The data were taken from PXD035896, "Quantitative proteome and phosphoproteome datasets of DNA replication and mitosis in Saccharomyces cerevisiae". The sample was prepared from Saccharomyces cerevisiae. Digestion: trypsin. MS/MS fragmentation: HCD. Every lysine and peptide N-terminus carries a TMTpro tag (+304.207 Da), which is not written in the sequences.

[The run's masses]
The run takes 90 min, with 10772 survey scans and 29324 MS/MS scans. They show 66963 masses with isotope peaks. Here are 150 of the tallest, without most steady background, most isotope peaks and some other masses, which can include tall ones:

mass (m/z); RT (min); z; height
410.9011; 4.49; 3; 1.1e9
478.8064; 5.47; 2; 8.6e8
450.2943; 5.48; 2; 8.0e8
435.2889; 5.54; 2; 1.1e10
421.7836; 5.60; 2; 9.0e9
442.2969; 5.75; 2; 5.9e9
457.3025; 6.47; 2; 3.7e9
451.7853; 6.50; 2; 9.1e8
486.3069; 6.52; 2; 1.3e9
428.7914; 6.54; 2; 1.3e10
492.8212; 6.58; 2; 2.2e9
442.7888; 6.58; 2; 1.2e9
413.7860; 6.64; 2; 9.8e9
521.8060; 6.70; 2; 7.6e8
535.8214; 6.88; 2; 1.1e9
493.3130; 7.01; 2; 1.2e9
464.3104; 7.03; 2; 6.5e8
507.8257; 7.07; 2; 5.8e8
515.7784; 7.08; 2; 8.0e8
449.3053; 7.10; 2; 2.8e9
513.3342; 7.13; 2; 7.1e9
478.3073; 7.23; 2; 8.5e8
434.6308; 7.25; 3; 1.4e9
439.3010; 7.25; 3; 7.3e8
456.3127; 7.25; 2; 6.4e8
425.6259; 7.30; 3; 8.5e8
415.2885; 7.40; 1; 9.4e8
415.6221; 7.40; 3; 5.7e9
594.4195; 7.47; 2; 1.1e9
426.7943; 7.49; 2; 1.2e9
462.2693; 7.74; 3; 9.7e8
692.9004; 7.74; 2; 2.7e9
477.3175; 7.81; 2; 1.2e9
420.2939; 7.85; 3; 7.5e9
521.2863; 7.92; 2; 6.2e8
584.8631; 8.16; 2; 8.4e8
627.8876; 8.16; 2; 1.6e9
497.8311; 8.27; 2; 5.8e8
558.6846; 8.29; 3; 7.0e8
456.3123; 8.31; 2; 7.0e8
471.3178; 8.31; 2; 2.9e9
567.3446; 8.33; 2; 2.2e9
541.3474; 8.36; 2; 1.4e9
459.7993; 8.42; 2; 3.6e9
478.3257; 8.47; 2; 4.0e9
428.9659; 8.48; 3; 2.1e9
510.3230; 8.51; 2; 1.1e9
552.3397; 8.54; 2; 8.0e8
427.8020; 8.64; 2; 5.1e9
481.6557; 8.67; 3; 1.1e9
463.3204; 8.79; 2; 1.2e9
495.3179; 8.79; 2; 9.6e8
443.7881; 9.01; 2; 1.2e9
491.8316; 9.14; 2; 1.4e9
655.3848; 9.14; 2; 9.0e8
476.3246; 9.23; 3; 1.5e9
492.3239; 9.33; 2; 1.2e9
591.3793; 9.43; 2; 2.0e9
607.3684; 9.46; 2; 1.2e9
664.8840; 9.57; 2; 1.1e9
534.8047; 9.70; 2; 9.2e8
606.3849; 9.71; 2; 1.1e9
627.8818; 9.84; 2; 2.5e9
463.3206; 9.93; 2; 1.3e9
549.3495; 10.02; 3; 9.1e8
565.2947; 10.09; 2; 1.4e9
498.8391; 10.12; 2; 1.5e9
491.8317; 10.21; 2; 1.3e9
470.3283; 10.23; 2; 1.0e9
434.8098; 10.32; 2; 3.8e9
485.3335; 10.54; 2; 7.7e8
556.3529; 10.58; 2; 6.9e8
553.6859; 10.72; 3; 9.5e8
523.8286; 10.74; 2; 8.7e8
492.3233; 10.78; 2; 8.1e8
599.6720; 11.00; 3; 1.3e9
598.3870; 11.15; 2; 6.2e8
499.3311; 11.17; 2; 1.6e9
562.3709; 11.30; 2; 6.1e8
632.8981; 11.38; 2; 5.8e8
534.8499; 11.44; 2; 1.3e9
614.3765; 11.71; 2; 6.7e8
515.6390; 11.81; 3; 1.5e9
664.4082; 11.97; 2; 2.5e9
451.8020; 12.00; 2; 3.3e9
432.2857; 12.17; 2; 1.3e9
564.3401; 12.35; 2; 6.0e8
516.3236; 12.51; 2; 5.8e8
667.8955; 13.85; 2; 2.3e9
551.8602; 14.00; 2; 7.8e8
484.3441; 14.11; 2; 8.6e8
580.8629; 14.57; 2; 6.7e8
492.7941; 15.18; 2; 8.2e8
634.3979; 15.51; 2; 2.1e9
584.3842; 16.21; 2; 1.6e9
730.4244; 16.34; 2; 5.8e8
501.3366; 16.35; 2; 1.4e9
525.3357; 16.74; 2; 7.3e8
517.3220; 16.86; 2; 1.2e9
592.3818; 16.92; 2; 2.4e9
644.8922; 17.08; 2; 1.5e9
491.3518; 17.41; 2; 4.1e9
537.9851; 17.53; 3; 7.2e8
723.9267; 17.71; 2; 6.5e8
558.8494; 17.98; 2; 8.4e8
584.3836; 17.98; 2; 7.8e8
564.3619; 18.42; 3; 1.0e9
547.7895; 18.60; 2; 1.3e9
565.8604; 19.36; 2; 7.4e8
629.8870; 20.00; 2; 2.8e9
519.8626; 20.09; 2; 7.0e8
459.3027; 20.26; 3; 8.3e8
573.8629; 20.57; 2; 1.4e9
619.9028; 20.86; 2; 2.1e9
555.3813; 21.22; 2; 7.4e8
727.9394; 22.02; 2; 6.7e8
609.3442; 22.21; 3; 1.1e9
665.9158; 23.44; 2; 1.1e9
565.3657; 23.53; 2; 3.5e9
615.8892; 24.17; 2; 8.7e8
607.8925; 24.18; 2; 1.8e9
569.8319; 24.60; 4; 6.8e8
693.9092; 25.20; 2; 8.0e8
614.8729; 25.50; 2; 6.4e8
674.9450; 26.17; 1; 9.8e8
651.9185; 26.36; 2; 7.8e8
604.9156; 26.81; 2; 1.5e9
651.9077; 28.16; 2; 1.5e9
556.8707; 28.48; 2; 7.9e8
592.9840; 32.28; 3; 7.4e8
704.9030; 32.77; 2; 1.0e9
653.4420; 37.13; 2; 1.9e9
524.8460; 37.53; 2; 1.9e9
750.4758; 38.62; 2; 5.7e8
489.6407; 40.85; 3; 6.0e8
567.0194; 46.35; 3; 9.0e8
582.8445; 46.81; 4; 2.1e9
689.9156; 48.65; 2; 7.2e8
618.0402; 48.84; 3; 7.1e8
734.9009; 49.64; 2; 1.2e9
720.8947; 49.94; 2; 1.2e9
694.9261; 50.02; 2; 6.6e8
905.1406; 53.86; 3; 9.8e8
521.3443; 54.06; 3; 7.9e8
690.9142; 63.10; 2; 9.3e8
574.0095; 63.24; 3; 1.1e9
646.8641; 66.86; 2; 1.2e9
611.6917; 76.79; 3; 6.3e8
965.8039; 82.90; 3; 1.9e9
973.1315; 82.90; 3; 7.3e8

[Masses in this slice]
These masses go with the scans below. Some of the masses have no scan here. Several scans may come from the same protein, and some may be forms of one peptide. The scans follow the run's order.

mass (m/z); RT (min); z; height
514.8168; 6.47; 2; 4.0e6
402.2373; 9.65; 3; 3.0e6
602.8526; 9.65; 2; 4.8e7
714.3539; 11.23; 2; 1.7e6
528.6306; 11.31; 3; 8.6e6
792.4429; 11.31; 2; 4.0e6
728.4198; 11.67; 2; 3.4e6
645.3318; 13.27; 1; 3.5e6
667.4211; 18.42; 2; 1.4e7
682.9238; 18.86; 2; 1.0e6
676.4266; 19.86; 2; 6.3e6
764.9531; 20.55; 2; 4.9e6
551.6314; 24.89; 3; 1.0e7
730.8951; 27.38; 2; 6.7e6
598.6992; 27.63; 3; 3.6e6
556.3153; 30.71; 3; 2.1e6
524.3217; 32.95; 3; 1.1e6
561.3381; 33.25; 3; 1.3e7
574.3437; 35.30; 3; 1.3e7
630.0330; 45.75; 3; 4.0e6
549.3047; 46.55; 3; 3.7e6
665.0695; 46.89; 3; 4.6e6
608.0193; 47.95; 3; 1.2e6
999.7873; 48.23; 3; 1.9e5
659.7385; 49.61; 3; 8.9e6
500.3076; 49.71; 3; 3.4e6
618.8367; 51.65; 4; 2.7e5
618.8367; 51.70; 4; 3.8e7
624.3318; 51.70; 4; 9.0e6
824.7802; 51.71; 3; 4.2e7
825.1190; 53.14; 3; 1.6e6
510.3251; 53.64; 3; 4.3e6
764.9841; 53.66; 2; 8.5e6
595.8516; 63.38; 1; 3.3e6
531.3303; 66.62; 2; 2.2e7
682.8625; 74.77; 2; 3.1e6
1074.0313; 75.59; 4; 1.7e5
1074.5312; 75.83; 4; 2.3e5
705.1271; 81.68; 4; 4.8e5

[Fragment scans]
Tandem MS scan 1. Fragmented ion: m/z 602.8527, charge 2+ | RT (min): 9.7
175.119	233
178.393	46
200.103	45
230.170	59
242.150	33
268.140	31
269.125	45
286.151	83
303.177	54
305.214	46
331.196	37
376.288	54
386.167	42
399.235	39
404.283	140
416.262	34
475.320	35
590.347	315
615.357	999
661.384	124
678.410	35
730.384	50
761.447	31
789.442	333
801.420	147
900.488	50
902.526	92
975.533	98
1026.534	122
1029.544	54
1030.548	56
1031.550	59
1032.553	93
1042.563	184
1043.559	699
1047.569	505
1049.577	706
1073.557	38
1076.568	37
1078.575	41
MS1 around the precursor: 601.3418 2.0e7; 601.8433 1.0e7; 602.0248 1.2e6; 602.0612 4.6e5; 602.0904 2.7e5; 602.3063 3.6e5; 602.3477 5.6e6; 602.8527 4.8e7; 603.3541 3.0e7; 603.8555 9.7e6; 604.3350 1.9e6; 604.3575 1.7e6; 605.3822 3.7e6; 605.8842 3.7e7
Assigned peaks:
  175.119 y1 +R
  303.177 y2 +Q
  416.262 y3 +I
  615.357 y5 +AQ
  730.384 y6 +D
  801.420 y7 +A
  404.283 b1 +V
  475.320 b2 +A
  590.347 b3 +D
  661.384 b4 +A
  789.442 b5 +Q
  902.526 b6 +I
  286.151 y2-17
  399.235 y3-17
  376.288 a1
  761.447 a5
  200.103 int. AQ
  242.150 int. QI
  386.167 int. ADAQ
  305.214 whole tag
Top candidate: VADAQIQR (confident)

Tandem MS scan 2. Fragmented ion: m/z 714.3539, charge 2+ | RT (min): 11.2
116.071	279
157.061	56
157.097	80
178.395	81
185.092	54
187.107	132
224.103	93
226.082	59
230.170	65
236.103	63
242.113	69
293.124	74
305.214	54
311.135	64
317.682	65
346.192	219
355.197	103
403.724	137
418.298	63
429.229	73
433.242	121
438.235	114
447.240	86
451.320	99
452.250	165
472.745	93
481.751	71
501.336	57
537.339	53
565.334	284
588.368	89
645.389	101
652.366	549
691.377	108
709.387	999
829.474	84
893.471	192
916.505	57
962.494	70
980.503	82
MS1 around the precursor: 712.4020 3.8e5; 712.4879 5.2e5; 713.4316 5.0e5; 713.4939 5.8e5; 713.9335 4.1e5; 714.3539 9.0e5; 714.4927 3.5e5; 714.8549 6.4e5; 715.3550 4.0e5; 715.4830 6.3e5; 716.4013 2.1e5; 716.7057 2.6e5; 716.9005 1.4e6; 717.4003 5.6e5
Assigned peaks:
  116.071 y1 +P
  187.107 y2 +A
  452.250 b1 +M(ox)
  565.334 b2 +I
  652.366 b3 +S
  709.387 b4 +G
  893.471 b6 +PS
  980.503 b7 +S
  501.336 b2-64
  588.368 b3-64
  645.389 b4-64
  691.377 b4-18
  829.474 b6-64
  916.505 b7-64
  962.494 b7-18
  537.339 a2
  157.097 int. PS-28
  185.092 int. PS
  224.103 int. SGP-18
  242.113 int. SGP
  355.197 int. ISGP
  305.214 whole tag
Top candidate: M(ox)ISGPSSSSSAP (confident)

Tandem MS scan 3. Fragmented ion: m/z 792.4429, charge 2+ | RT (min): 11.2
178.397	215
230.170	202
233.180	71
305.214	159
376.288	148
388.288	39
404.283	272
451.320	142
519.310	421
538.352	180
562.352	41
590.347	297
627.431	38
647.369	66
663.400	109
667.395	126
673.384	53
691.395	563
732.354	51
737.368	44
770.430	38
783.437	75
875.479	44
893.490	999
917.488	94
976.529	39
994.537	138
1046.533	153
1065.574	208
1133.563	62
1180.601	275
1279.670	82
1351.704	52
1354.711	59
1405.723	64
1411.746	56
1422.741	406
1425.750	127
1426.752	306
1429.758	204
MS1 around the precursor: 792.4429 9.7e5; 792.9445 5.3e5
Assigned peaks:
  451.320 y1 +K
  538.352 y2 +S
  667.395 y3 +E
  893.490 y5 +PE
  994.537 y6 +T
  1065.574 y7 +A
  1180.601 y8 +D
  404.283 b1 +V
  519.310 b2 +D
  590.347 b3 +A
  691.395 b4 +T
  917.488 b6 +PE
  1046.533 b7 +E
  1133.563 b8 +S
  875.479 y5-18
  976.529 y6-18
  673.384 b4-18
  770.430 b5-18
  376.288 a1
  562.352 a3
  663.400 a4
  783.437 parent-18^2
  305.214 whole tag
Top candidate: VDATPEESK (confident)

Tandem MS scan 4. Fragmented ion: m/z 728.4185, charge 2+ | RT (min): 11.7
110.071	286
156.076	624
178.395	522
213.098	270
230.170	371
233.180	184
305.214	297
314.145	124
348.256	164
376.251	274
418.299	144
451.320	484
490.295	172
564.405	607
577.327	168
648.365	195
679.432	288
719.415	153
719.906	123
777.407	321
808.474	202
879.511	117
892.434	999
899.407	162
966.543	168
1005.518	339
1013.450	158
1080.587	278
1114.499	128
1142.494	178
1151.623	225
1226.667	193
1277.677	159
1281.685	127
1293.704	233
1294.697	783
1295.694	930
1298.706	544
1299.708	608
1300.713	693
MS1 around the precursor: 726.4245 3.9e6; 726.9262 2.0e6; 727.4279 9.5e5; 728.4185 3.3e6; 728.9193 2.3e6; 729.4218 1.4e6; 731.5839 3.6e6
Assigned peaks:
  451.320 y1 +K
  564.405 y2 +L
  679.432 y3 +D
  808.474 y4 +E
  879.511 y5 +A
  966.543 y6 +S
  1080.587 y7 +N
  376.251 b1 +A
  490.295 b2 +N
  577.327 b3 +S
  648.365 b4 +A
  777.407 b5 +E
  892.434 b6 +D
  1005.518 b7 +L
  348.256 a1
  719.415 parent-18^2
  719.906 parent-17^2
  305.214 whole tag
Top candidate: ANSAEDLK (confident)

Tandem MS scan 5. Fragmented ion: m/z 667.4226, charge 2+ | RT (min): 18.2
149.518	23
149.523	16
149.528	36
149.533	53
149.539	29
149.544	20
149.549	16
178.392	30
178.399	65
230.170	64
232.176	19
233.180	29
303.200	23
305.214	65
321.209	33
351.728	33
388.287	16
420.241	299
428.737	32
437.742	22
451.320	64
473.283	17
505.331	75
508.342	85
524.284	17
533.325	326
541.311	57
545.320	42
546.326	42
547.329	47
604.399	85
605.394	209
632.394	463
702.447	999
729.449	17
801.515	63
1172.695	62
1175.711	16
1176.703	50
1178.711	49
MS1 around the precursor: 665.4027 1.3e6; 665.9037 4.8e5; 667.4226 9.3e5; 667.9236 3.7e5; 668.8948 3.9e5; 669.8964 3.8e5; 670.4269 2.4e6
Assigned peaks:
  451.320 y1 +K
  508.342 y2 +G
  605.394 y3 +P
  702.447 y4 +P
  351.728 y4^2
  801.515 y5 +V
  420.241 b1 +D
  533.325 b2 +I
  632.394 b3 +V
  729.449 b4 +P
  505.331 a2
  604.399 a3
  305.214 whole tag
Top candidate: DIVPPGK (confident)

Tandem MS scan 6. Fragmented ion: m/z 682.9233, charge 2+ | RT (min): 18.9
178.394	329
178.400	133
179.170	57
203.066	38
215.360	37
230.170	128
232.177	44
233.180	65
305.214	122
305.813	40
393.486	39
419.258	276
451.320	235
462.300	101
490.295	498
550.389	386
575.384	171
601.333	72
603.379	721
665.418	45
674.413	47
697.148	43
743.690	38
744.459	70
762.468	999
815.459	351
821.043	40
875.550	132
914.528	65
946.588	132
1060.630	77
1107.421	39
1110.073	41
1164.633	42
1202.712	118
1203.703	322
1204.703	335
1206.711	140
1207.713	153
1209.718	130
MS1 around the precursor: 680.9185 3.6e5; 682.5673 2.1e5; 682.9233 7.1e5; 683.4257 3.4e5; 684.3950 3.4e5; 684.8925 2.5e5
Assigned peaks:
  451.320 y1 +K
  550.389 y2 +V
  665.418 y3 +D
  762.468 y4 +P
  875.550 y5 +L
  946.588 y6 +A
  419.258 b1 +N
  490.295 b2 +A
  603.379 b3 +L
  815.459 b5 +PD
  914.528 b6 +V
  744.459 y4-18
  462.300 a2
  575.384 a3
  674.413 parent-17^2
  305.214 whole tag
Top candidate: NALPDVK (confident)

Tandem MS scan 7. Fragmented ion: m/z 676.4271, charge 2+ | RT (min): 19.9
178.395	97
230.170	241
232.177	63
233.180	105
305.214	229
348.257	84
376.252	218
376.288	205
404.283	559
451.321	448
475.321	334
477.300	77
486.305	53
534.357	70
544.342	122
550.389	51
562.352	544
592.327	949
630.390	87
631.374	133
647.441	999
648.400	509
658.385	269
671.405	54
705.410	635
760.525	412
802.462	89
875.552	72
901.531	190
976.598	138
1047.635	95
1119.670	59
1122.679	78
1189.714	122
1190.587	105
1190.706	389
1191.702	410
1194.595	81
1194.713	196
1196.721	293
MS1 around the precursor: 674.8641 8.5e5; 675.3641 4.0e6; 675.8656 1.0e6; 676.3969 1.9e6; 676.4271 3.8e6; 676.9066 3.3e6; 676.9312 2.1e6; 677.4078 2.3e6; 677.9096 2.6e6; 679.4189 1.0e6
Assigned peaks:
  451.321 y1 +K
  550.389 y2 +V
  647.441 y3 +P
  760.525 y4 +L
  875.552 y5 +D
  976.598 y6 +T
  376.252 b1 +A
  477.300 b2 +T
  592.327 b3 +D
  705.410 b4 +L
  802.462 b5 +P
  901.531 b6 +V
  348.257 a1
  305.214 whole tag
Top candidate: ATDLPVK (confident)

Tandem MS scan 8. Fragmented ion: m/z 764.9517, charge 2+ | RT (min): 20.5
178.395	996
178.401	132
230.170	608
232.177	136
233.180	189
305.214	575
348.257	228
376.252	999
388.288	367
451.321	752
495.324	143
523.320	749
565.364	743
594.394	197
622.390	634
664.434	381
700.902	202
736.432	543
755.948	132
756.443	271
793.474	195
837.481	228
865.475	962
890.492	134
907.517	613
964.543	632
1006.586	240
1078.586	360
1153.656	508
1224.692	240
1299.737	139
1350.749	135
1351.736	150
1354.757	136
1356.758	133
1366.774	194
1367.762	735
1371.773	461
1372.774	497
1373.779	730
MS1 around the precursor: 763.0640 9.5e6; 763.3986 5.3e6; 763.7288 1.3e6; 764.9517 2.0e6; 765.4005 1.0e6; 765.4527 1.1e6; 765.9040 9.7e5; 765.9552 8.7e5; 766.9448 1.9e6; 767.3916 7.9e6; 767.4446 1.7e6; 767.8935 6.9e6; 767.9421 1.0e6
Assigned peaks:
  451.321 y1 +K
  565.364 y2 +N
  664.434 y3 +V
  793.474 y4 +E
  907.517 y5 +N
  1006.586 y6 +V
  1153.656 y7 +F
  376.252 b1 +A
  523.320 b2 +F
  622.390 b3 +V
  736.432 b4 +N
  865.475 b5 +E
  964.543 b6 +V
  1078.586 b7 +N
  890.492 y5-17
  348.257 a1
  495.324 a2
  594.394 a3
  837.481 a5
  755.948 parent-18^2
  756.443 parent-17^2
  305.214 whole tag
Top candidate: AFVNEVNK (confident)

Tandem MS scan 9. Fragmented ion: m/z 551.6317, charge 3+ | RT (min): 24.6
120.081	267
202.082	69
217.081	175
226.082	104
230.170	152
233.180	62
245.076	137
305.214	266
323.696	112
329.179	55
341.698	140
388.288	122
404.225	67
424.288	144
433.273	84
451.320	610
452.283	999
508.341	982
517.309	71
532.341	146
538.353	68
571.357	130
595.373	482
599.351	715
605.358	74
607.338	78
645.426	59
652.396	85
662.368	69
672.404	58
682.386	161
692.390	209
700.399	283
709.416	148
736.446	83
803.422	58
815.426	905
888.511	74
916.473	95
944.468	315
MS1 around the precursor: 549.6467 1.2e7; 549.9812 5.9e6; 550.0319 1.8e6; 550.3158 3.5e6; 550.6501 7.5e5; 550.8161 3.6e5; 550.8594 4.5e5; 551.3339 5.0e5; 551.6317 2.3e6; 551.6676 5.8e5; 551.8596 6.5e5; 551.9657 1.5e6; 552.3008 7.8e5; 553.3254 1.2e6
Assigned peaks:
  451.320 y1 +K
  508.341 y2 +G
  595.373 y3 +S
  709.416 y4 +N
  452.283 b1 +F
  599.351 b2 +F
  700.399 b3 +T
  815.426 b4 +D
  944.468 b5 +E
  692.390 y4-17
  682.386 b3-18
  424.288 a1
  571.357 a2
  672.404 a3
  916.473 a5
  202.082 int. NS
  217.081 int. TD
  245.076 int. DE
  120.081 F immonium
  305.214 whole tag
Top candidate: FFTDENSGK (confident)

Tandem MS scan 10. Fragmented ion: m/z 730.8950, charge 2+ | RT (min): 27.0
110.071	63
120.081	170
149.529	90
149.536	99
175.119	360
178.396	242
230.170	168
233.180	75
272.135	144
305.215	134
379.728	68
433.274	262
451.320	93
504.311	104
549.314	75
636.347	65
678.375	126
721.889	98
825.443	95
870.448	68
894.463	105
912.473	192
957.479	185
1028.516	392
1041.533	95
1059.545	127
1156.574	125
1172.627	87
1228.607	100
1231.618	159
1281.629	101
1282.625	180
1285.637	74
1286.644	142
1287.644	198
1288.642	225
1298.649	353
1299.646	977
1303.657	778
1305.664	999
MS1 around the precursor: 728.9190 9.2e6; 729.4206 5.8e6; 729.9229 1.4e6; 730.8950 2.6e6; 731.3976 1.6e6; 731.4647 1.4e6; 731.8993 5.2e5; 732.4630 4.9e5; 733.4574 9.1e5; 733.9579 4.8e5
Assigned peaks:
  175.119 y1 +R
  549.314 y4 +FLN
  636.347 y5 +S
  870.448 y7 +SF
  957.479 y8 +S
  1028.516 y9 +A
  433.274 b1 +Q
  504.311 b2 +A
  678.375 b4 +SS
  825.443 b5 +F
  912.473 b6 +S
  1059.545 b7 +F
  1172.627 b8 +L
  272.135 y2-17
  894.463 b6-18
  1041.533 b7-18
  721.889 parent-18^2
  120.081 F immonium
  305.215 whole tag
Top candidate: QASSFSFLNR (confident)

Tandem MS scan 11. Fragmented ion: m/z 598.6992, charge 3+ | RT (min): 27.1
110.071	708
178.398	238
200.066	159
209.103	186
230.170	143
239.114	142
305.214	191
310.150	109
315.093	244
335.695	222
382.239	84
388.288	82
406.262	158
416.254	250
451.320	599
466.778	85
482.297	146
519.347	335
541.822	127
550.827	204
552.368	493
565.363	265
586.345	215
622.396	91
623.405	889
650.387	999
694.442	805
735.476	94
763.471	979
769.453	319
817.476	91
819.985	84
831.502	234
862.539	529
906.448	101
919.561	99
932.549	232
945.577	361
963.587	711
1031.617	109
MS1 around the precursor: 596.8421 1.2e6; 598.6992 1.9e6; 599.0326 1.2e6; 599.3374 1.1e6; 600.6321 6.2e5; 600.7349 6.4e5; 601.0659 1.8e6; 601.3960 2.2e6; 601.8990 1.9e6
Assigned peaks:
  451.320 y1 +K
  552.368 y2 +T
  623.405 y3 +A
  694.442 y4 +A
  831.502 y5 +H
  416.254 y5^2
  932.549 y6 +T
  466.778 y6^2
  1031.617 y7 +V
  382.239 y8^3 +I
  406.262 b1 +T
  519.347 b2 +I
  650.387 b3 +M
  763.471 b4 +I
  862.539 b5 +V
  963.587 b6 +T
  550.827 b7^2 +H
  586.345 b8^2 +A
  945.577 b6-18
  541.822 b7-18^2
  622.396 a3
  735.476 a4
  209.103 int. HA
  239.114 int. TH
  310.150 int. THA
  110.071 H immonium
  305.214 whole tag
Top candidate: TIMIVTHAATK (confident)

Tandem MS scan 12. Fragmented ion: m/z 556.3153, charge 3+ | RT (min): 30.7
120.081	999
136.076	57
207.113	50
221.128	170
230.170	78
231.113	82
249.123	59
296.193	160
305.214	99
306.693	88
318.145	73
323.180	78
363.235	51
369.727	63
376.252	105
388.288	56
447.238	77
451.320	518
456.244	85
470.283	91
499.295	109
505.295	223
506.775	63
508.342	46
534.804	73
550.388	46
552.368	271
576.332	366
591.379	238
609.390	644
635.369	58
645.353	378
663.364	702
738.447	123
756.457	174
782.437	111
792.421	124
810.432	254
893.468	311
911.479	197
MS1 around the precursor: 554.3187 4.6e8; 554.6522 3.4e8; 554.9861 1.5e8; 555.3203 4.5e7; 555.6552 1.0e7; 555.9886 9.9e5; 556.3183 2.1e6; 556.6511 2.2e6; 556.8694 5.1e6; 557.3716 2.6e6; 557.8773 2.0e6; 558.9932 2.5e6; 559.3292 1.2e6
Assigned peaks:
  451.320 y1 +K
  552.368 y2 +T
  609.390 y3 +G
  756.457 y4 +F
  376.252 b1 +A
  505.295 b2 +E
  576.332 b3 +A
  663.364 b4 +S
  810.432 b5 +F
  911.479 b6 +T
  591.379 y3-18
  296.193 y3-18^2
  738.447 y4-18
  369.727 y4-18^2
  645.353 b4-18
  792.421 b5-18
  893.468 b6-18
  635.369 a4
  782.437 a5
  221.128 int. FT-28
  231.113 int. FT-18
  249.123 int. FT
  120.081 F immonium
  305.214 whole tag
Top candidate: AEASFTFGTK (confident)

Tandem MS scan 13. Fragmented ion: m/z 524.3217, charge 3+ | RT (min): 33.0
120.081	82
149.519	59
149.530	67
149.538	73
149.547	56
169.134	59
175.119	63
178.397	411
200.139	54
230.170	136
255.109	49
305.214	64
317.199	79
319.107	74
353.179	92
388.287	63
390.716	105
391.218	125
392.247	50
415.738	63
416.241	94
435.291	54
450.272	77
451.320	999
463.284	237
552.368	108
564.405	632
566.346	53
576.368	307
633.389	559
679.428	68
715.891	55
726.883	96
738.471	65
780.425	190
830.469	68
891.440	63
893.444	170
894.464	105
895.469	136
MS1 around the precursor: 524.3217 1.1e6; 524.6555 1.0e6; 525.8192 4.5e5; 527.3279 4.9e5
Assigned peaks:
  451.320 y1 +K
  564.405 y2 +L
  392.247 b1 +S
  463.284 b2 +A
  576.368 b3 +L
  633.389 b4 +G
  780.425 b5 +M(ox)
  894.464 b6 +N
  830.469 b6-64
  435.291 a2
  319.107 int. GM(ox)N
  305.214 whole tag
Top candidate: SALGM(ox)NLLK (confident)

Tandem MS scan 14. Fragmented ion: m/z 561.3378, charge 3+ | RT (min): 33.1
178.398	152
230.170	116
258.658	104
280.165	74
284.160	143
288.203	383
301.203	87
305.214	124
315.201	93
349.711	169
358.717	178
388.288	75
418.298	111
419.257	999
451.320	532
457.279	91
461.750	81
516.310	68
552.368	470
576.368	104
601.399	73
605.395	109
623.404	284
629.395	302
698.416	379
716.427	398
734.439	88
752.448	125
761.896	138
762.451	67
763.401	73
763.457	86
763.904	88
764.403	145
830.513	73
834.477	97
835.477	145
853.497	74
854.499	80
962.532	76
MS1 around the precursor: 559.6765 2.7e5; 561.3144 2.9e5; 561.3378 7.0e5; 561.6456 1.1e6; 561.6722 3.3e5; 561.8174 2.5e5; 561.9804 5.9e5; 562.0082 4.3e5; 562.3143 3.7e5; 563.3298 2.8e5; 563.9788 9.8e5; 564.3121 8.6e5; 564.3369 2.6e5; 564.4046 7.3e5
Assigned peaks:
  451.320 y1 +K
  552.368 y2 +T
  623.404 y3 +A
  752.448 y4 +E
  853.497 y5 +T
  419.257 b1 +N
  516.310 b2 +P
  629.395 b3 +L
  716.427 b4 +S
  605.395 y3-18
  734.439 y4-18
  698.416 b4-18
  601.399 a3
  305.214 whole tag
  854.499 y5 iso1
Top candidate: NPLSLTEATK (confident)

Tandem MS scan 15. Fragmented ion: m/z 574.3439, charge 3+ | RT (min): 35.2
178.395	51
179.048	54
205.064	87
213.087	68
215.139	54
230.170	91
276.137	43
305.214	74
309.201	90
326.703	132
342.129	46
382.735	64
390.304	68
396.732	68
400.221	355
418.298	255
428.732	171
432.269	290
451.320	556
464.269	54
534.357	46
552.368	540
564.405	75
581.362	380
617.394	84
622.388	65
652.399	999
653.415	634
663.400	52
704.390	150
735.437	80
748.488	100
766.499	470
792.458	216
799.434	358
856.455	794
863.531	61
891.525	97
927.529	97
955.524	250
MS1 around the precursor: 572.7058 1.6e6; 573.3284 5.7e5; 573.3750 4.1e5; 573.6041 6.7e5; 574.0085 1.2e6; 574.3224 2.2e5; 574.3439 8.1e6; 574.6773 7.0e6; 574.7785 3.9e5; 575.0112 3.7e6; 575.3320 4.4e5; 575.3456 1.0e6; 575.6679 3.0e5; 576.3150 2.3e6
Assigned peaks:
  451.320 y1 +K
  552.368 y2 +T
  653.415 y3 +T
  766.499 y4 +L
  418.298 b1 +L
  581.362 b2 +Y
  652.399 b3 +A
  799.434 b4 +M(ox)
  856.455 b5 +G
  955.524 b6 +V
  534.357 y2-18
  748.488 y4-18
  735.437 b4-64
  792.458 b5-64
  891.525 b6-64
  390.304 a1
  927.529 a6
  205.064 int. M(ox)G
  215.139 int. LT
  305.214 whole tag
Top candidate: LYAM(ox)GVLTTK (confident)

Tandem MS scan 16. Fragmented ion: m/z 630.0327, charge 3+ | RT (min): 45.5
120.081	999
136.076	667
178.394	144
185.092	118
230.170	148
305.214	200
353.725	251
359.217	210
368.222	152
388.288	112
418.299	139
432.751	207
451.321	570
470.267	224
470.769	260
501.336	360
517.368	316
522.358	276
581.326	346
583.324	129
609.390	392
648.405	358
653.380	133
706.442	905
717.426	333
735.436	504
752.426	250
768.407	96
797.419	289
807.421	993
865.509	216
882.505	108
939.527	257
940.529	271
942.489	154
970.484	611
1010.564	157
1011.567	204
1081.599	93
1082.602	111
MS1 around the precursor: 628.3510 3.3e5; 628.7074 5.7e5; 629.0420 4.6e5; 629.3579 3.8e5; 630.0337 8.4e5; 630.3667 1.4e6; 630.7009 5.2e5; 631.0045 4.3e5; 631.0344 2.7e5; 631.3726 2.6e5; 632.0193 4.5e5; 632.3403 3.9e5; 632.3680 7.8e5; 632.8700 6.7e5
Assigned peaks:
  451.321 y1 +K
  522.358 y2 +A
  609.390 y3 +S
  706.442 y4 +P
  353.725 y4^2
  501.336 b2 +PV
  648.405 b3 +F
  735.436 b4 +S
  882.505 b5 +F
  939.527 b6 +G
  1010.564 b7 +A
  1081.599 b8 +A
  717.426 b4-18
  185.092 int. PS
  120.081 F immonium
  305.214 whole tag
  940.529 b6 iso1
  1082.602 b8 iso1
Top candidate: PVFSFGAATPSAK (confident)

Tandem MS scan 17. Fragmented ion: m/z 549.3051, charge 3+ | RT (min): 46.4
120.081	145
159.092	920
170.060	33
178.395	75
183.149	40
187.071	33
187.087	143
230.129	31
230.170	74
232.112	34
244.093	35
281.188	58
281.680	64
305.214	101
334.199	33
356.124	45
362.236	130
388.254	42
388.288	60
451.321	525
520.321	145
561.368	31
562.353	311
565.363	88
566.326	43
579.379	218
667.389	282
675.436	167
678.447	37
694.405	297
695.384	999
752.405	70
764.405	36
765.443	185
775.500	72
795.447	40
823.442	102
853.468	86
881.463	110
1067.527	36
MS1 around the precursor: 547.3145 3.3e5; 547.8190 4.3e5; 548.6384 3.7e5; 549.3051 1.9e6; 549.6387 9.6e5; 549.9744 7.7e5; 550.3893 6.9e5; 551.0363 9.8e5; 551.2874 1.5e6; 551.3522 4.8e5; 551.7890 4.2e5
Assigned peaks:
  451.321 y1 +K
  579.379 y2 +Q
  694.405 y3 +D
  765.443 y4 +A
  362.236 b1 +G
  695.384 b3 +WF
  881.463 b4 +W
  1067.527 b6 +AD
  561.368 y2-18
  562.353 y2-17
  281.680 y2-17^2
  520.321 a2
  667.389 a3
  853.468 a4
  187.071 int. AD
  244.093 int. DQ
  120.081 F immonium
  159.092 W immonium
  305.214 whole tag
Top candidate: GWFWADQK (confident)

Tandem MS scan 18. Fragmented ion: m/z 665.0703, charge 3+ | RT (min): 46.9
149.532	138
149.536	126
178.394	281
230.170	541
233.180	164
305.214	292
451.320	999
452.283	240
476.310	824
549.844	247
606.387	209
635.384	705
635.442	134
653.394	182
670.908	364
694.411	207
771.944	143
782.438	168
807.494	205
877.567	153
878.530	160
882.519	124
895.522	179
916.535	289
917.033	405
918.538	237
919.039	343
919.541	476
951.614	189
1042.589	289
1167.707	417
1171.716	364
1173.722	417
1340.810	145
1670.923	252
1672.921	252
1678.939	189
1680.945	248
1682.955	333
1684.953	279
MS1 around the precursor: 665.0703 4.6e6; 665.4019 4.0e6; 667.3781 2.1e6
Assigned peaks:
  451.320 y1 +K
  653.394 y2 +W(ox)
  782.438 y3 +E
  895.522 y4 +L
  1042.589 y5 +F
  951.614 b3 +KVD
  476.310 b3^2
  549.844 b4^2 +F
  606.387 b5^2 +L
  1340.810 b6 +E
  670.908 b6^2
  771.944 b7^2 +W(ox)
  635.384 y2-18
  305.214 whole tag
Top candidate: KVDFLEW(ox)K (fairly confident)

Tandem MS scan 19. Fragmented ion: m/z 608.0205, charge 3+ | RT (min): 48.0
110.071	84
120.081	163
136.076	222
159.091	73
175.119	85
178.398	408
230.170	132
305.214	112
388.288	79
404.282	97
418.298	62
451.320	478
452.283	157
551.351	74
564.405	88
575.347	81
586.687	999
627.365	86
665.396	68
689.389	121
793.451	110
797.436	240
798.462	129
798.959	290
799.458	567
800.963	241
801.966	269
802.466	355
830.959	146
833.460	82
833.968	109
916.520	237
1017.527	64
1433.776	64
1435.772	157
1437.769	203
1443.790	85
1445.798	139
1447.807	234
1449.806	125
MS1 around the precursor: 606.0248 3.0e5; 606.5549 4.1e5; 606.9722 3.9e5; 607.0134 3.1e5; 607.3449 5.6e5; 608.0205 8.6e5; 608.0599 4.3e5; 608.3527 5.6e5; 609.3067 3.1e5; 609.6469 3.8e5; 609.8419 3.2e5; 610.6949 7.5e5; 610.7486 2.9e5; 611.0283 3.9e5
Assigned peaks:
  175.119 y1 +R
  916.520 y8
  452.283 b1 +F
  551.351 b2 +V
  665.396 b3 +N
  793.451 b4 +Q
  1435.772 b10
  120.081 F immonium
  305.214 whole tag
Top candidate: FVNQISNNITIVR (leaning)

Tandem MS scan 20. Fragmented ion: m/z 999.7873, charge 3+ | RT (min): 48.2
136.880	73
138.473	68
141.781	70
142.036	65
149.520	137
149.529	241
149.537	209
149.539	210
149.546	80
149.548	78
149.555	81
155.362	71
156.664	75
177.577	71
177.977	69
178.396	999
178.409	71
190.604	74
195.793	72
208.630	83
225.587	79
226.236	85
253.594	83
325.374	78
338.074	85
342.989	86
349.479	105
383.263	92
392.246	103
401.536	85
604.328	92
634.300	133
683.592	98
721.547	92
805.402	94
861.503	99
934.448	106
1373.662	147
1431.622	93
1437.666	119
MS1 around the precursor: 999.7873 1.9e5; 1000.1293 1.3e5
Assigned peaks:
  1437.666 y12
  392.246 b1 +S
  604.328 b3 +PD
  805.402 b5 +SN
  934.448 b6 +E
  1373.662 y12-64
Top candidate: SPDSNEFWEYPSPQQM(ox)YNAMVR as its M+1 isotope (doubtful); or SPDSNEFWEYPSPQQMYNAM(ox)VR as its M+1 isotope (doubtful)
The peaks do not settle the modification site.

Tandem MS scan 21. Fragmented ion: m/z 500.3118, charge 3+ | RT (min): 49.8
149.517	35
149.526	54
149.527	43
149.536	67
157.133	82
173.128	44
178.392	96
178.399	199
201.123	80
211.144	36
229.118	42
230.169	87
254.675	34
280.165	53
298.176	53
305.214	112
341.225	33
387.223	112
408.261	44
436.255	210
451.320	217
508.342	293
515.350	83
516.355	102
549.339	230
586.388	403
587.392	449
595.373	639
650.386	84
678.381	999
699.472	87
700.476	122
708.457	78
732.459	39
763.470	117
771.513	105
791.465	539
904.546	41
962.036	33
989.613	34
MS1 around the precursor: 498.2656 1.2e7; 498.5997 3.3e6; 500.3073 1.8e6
Assigned peaks:
  451.320 y1 +K
  508.342 y2 +G
  254.675 y2^2
  595.373 y3 +S
  708.457 y4 +I
  436.255 b1 +M
  549.339 b2 +I
  678.381 b3 +E
  791.465 b4 +L
  904.546 b5 +I
  408.261 a1
  650.386 a3
  763.470 a4
  173.128 int. IS-28
  201.123 int. IS
  305.214 whole tag
Top candidate: MIELISGK (confident)

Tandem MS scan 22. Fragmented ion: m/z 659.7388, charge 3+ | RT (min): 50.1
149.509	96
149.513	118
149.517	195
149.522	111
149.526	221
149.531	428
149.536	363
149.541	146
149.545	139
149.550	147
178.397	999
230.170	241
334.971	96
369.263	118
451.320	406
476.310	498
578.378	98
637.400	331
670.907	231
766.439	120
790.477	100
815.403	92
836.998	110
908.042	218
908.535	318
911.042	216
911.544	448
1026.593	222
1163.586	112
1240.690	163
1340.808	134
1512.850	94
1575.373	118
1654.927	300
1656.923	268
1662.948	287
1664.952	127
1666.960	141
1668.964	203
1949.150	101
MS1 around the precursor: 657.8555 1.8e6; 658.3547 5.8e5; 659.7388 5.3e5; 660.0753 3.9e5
Against scan 18, the neutral mass is about 15.99 Da lighter. Recurring here: that scan's b3^2, b6, b6^2 and y1. Moved by the same mass: scan 18's y2 to 637.400, y3 to 766.439, y5 to 1026.593.
Assigned peaks:
  451.320 y1 +K
  637.400 y2 +W
  766.439 y3 +E
  1026.593 y5 +FL
  1240.690 y7 +VD
  369.263 b1^2 +K
  476.310 b3^2 +VD
  1340.808 b6 +FLE
  670.907 b6^2
Top candidate: KVDFLEWK (confident)

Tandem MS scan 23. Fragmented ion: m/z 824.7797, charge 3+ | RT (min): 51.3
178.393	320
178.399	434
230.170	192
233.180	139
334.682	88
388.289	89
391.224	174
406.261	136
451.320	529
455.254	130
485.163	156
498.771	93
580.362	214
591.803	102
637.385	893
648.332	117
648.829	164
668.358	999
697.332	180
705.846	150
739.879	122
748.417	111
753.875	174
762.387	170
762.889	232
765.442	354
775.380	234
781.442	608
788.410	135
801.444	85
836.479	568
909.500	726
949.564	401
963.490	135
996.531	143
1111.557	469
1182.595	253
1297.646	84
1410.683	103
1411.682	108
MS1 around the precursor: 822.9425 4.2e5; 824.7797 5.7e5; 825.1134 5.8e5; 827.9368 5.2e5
Assigned peaks:
  451.320 y1 +K
  580.362 y2 +E
  637.385 y3 +G
  765.442 y4 +Q
  836.479 y5 +A
  949.564 y6 +L
  406.261 b1 +T
  668.358 b3 +FD
  781.442 b4 +L
  909.500 b5 +Q
  996.531 b6 +S
  1111.557 b7 +D
  1182.595 b8 +A
  1410.683 b10 +NN
  748.417 y4-17
  1411.682 b10 iso1
Top candidate: TFDLQSDANNILAQGEK (confident)

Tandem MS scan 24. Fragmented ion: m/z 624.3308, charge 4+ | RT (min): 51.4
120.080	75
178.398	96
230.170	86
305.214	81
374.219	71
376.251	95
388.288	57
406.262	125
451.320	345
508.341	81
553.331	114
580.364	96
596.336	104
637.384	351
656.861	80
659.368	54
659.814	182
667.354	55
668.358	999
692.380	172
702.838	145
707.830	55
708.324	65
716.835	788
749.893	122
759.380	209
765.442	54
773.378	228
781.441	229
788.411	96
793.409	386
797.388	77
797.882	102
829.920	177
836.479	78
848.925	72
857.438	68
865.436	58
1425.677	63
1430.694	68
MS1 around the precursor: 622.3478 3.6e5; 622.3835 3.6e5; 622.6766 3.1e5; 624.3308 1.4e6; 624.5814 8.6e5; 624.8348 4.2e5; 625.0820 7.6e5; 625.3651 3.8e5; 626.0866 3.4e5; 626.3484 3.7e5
Assigned peaks: no ion series assigned
Top candidate: unknown

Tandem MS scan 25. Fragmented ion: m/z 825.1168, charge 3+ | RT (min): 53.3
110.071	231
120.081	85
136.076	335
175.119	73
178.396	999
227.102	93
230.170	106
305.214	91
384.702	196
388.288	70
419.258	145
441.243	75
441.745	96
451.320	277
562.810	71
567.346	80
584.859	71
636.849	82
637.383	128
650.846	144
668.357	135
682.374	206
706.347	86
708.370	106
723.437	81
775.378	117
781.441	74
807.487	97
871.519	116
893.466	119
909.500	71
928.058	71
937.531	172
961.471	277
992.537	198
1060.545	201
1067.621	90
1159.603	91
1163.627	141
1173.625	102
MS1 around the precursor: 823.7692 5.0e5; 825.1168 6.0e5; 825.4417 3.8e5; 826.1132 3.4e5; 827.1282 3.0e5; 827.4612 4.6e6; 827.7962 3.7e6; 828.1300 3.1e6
Assigned peaks:
  451.320 y1 +K
  637.383 y3 +GE
  668.357 b3 +TFD
  781.441 b4 +L
  909.500 b5 +Q
  120.081 F immonium
  305.214 whole tag
Top candidate: TFDLQSDANNILAQGEK as its M+1 isotope (leaning)

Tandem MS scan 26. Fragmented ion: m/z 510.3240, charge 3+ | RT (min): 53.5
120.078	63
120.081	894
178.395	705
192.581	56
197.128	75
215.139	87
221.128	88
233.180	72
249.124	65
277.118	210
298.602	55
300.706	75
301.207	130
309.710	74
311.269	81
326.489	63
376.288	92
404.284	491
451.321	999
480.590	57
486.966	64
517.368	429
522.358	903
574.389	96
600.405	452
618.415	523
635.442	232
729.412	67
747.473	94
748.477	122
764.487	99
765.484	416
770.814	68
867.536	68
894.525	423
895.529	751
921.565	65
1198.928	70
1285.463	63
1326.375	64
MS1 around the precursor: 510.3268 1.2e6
Assigned peaks:
  451.321 y1 +K
  522.358 y2 +A
  635.442 y3 +L
  764.487 y4 +E
  404.284 b1 +V
  517.368 b2 +I
  618.415 b3 +T
  765.484 b4 +F
  894.525 b5 +E
  309.710 y3-17^2
  600.405 b3-18
  747.473 b4-18
  376.288 a1
  197.128 int. IT-18
  215.139 int. IT
  221.128 int. TF-28
  249.124 int. TF
  277.118 int. FE
  120.081 F immonium
Top candidate: VITFELAK (confident)

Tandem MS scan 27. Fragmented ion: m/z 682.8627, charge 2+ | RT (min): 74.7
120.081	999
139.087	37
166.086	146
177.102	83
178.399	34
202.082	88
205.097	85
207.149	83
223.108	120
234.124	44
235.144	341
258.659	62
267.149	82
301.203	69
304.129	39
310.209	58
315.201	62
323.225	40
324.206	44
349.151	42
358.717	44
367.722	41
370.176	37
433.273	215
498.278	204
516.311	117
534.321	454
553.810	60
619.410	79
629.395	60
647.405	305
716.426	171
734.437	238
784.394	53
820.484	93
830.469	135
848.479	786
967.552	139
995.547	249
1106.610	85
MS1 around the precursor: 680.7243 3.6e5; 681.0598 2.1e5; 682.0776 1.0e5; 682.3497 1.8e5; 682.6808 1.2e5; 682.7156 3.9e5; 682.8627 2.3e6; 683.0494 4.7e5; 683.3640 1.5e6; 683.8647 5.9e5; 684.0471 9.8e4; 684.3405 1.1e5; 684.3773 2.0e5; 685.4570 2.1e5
Assigned peaks:
  166.086 y1 +F
  223.108 y2 +G
  370.176 y3 +F
  433.273 b1 +Q
  534.321 b2 +T
  647.405 b3 +I
  734.437 b4 +S
  848.479 b5 +N
  995.547 b6 +F
  205.097 y2-18
  516.311 b2-18
  629.395 b3-18
  716.426 b4-18
  830.469 b5-18
  619.410 a3
  820.484 a5
  967.552 a6
  202.082 int. SN
  349.151 int. SNF
  120.081 F immonium
Top candidate: QTISNFFGF (confident)

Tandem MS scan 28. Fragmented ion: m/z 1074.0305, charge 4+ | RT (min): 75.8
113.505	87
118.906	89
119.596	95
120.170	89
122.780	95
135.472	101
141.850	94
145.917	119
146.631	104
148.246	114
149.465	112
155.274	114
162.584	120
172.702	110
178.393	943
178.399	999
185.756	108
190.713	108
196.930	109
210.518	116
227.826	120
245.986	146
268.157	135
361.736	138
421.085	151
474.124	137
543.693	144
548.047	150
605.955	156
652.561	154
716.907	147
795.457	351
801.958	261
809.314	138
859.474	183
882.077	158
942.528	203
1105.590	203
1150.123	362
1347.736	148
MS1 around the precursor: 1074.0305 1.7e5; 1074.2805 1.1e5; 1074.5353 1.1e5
Assigned peaks:
  1347.736 y10
  801.958 y12^2 +VR
  859.474 y13^2 +D
  1150.123 y18^2
  795.457 b4
  942.528 b5 +F
  1105.590 b6 +Y
Top candidate: YVLDFYGGPDDEN(deam)GM(ox)PTFHVDVRPALDSLDNAK (tentative)

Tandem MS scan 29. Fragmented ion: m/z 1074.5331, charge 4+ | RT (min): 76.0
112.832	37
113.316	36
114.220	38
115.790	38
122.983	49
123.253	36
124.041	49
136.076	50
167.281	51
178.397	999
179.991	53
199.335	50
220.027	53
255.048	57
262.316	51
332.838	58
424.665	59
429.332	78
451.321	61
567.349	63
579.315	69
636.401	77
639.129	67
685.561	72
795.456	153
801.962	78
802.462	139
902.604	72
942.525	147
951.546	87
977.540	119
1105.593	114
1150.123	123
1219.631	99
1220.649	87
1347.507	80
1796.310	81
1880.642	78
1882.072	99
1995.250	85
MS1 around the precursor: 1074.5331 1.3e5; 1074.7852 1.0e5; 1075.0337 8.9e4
Assigned peaks:
  451.321 y1 +K
  636.401 y3 +NA
  951.546 y6 +SLD
  801.962 y12^2
  977.540 y15^2 +HVD
  1150.123 y18^2 +PTF
  567.349 b2 +YV
  795.456 b4 +LD
  942.525 b5 +F
  1105.593 b6 +Y
  1219.631 b8 +GG
  136.076 Y immonium
  802.462 y12^2 iso1
Top candidate: YVLDFYGGPDDEN(deam)GM(ox)PTFHVDVRPALDSLDNAK as its M+2 isotope (leaning); or YVLDFYGGPDDENGM(ox)PTFHVDVRPALDSLDNAK as its M+3 isotope (doubtful)
The 1 Da shift has two readings: isotope or deamidation.

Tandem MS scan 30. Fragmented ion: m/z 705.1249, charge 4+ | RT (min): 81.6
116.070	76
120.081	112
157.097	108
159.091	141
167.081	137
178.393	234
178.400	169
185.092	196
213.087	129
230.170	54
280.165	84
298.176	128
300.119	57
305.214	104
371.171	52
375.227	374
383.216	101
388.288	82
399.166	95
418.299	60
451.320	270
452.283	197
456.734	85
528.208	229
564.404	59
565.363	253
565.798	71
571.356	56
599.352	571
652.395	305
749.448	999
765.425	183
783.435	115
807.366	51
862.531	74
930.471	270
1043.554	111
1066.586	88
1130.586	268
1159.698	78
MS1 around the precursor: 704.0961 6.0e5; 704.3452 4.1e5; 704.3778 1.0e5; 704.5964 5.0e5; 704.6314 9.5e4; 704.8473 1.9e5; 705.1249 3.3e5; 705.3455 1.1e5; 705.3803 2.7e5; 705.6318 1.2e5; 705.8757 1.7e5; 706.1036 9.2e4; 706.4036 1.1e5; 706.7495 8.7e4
Assigned peaks:
  451.320 y1 +K
  565.363 y2 +N
  652.395 y3 +S
  749.448 y4 +P
  375.227 y4^2
  862.531 y5 +I
  1159.698 y8 +PSI
  452.283 b1 +F
  599.352 b2 +F
  783.435 b4 +PS
  930.471 b5 +M(ox)
  1043.554 b6 +I
  1130.586 b7 +S
  765.425 b4-18
  1066.586 b7-64
  571.356 a2
  157.097 int. PS-28
  167.081 int. PS-18
  185.092 int. PS
  213.087 int. PD
  280.165 int. ISP-18
  298.176 int. ISP
  300.119 int. SPD
  399.166 int. PDW
  528.208 int. PDWE
  120.081 F immonium
  159.091 W immonium
  305.214 whole tag
Top candidate: FFPSM(ox)ISPDWEPSIIPSNK as its M+1 isotope (confident)

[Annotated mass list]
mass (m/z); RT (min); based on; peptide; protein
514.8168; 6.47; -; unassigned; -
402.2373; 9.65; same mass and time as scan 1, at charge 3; VADAQIQR; NUP2
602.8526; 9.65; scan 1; VADAQIQR; NUP2
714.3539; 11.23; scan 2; M(ox)ISGPSSSSSAP; CYC3
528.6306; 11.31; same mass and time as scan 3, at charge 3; VDATPEESK; NUP2
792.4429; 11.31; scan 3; VDATPEESK; NUP2
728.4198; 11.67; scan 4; ANSAEDLK; YAR1
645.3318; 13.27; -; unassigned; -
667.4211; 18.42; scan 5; DIVPPGK; TOM22
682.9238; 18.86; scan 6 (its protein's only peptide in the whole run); NALPDVK; FAT1 (rests on one peptide)
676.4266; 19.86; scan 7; ATDLPVK; VPS29
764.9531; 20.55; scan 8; AFVNEVNK; YAR1
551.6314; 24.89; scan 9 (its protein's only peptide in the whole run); FFTDENSGK; PSG1 (rests on one peptide)
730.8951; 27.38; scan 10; QASSFSFLNR; NUP2
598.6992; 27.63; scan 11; TIMIVTHAATK; YNL108C
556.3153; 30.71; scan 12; AEASFTFGTK; NUP2
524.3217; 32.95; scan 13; SALGM(ox)NLLK; YNL108C
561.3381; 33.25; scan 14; NPLSLTEATK; NUP2
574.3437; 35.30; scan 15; LYAM(ox)GVLTTK; IMP3
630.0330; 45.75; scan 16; PVFSFGAATPSAK; NUP2
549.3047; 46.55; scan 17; GWFWADQK; CYC3
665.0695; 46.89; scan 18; KVDFLEW(ox)K; IMP3
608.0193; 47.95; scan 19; FVNQISNNITIVR (uncertain); VPS29, if the peptide is right
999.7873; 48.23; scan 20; SPDSNEFWEYPSPQQM(ox)YNAMVR as its M+1 isotope (only a guess); CYC3, if the peptide is right
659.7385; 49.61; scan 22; KVDFLEWK; IMP3
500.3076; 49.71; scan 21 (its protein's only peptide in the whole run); MIELISGK; RET1 (rests on one peptide)
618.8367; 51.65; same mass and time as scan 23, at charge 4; TFDLQSDANNILAQGEK; TOM22
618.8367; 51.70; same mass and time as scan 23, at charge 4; TFDLQSDANNILAQGEK; TOM22
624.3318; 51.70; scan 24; unassigned; -
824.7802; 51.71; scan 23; TFDLQSDANNILAQGEK; TOM22
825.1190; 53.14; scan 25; TFDLQSDANNILAQGEK as its M+1 isotope (uncertain); TOM22, if the peptide is right
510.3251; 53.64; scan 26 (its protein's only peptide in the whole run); VITFELAK; SIC1 (rests on one peptide)
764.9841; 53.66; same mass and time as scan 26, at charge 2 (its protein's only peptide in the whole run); VITFELAK; SIC1 (rests on one peptide)
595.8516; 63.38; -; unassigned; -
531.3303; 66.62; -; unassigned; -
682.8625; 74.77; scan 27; QTISNFFGF; TOM22
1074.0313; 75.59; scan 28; YVLDFYGGPDDEN(deam)GM(ox)PTFHVDVRPALDSLDNAK (uncertain); CYC3, if the peptide is right
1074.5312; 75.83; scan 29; YVLDFYGGPDDEN(deam)GM(ox)PTFHVDVRPALDSLDNAK as its M+2 isotope (uncertain); CYC3
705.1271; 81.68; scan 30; FFPSM(ox)ISPDWEPSIIPSNK as its M+1 isotope; YNL108C

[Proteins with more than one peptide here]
- Scans 1, 3, 10, 12, 14 and 16: 6 peptides of Nucleoporin NUP2 (NUP2, P32499). These scans cover residues 5-12, 63-72, 263-272, 281-290, 384-396 and 587-595 of its 720 residues.
- Scans 2, 17 and 29: 3 peptides of Holocytochrome-c synthase (CYC3, P06182). These scans cover residues 2-9, 216-248 and 258-269 of its 269 residues. Scans 20 and 28 may belong here too.
- Scans 4 and 8: 2 peptides of Ankyrin repeat-containing protein YAR1 (YAR1, P46683). These scans cover residues 76-91 of its 200 residues.
- Scans 5, 23 and 27: 3 peptides of Mitochondrial import receptor subunit TOM22 (TOM22, P49334). These scans cover residues 67-73, 75-83 and 129-145 of its 152 residues. Scan 25 may belong here too.
- Scans 11, 13 and 30: 3 peptides of Uncharacterized protein YNL108C (YNL108C, P53929). These scans cover residues 113-131 and 162-181 of its 270 residues.
- Scans 15, 18 and 22: 2 peptides of U3 small nucleolar ribonucleoprotein protein IMP3 (IMP3, P32899). These scans cover residues 15-22 and 82-91 of its 183 residues.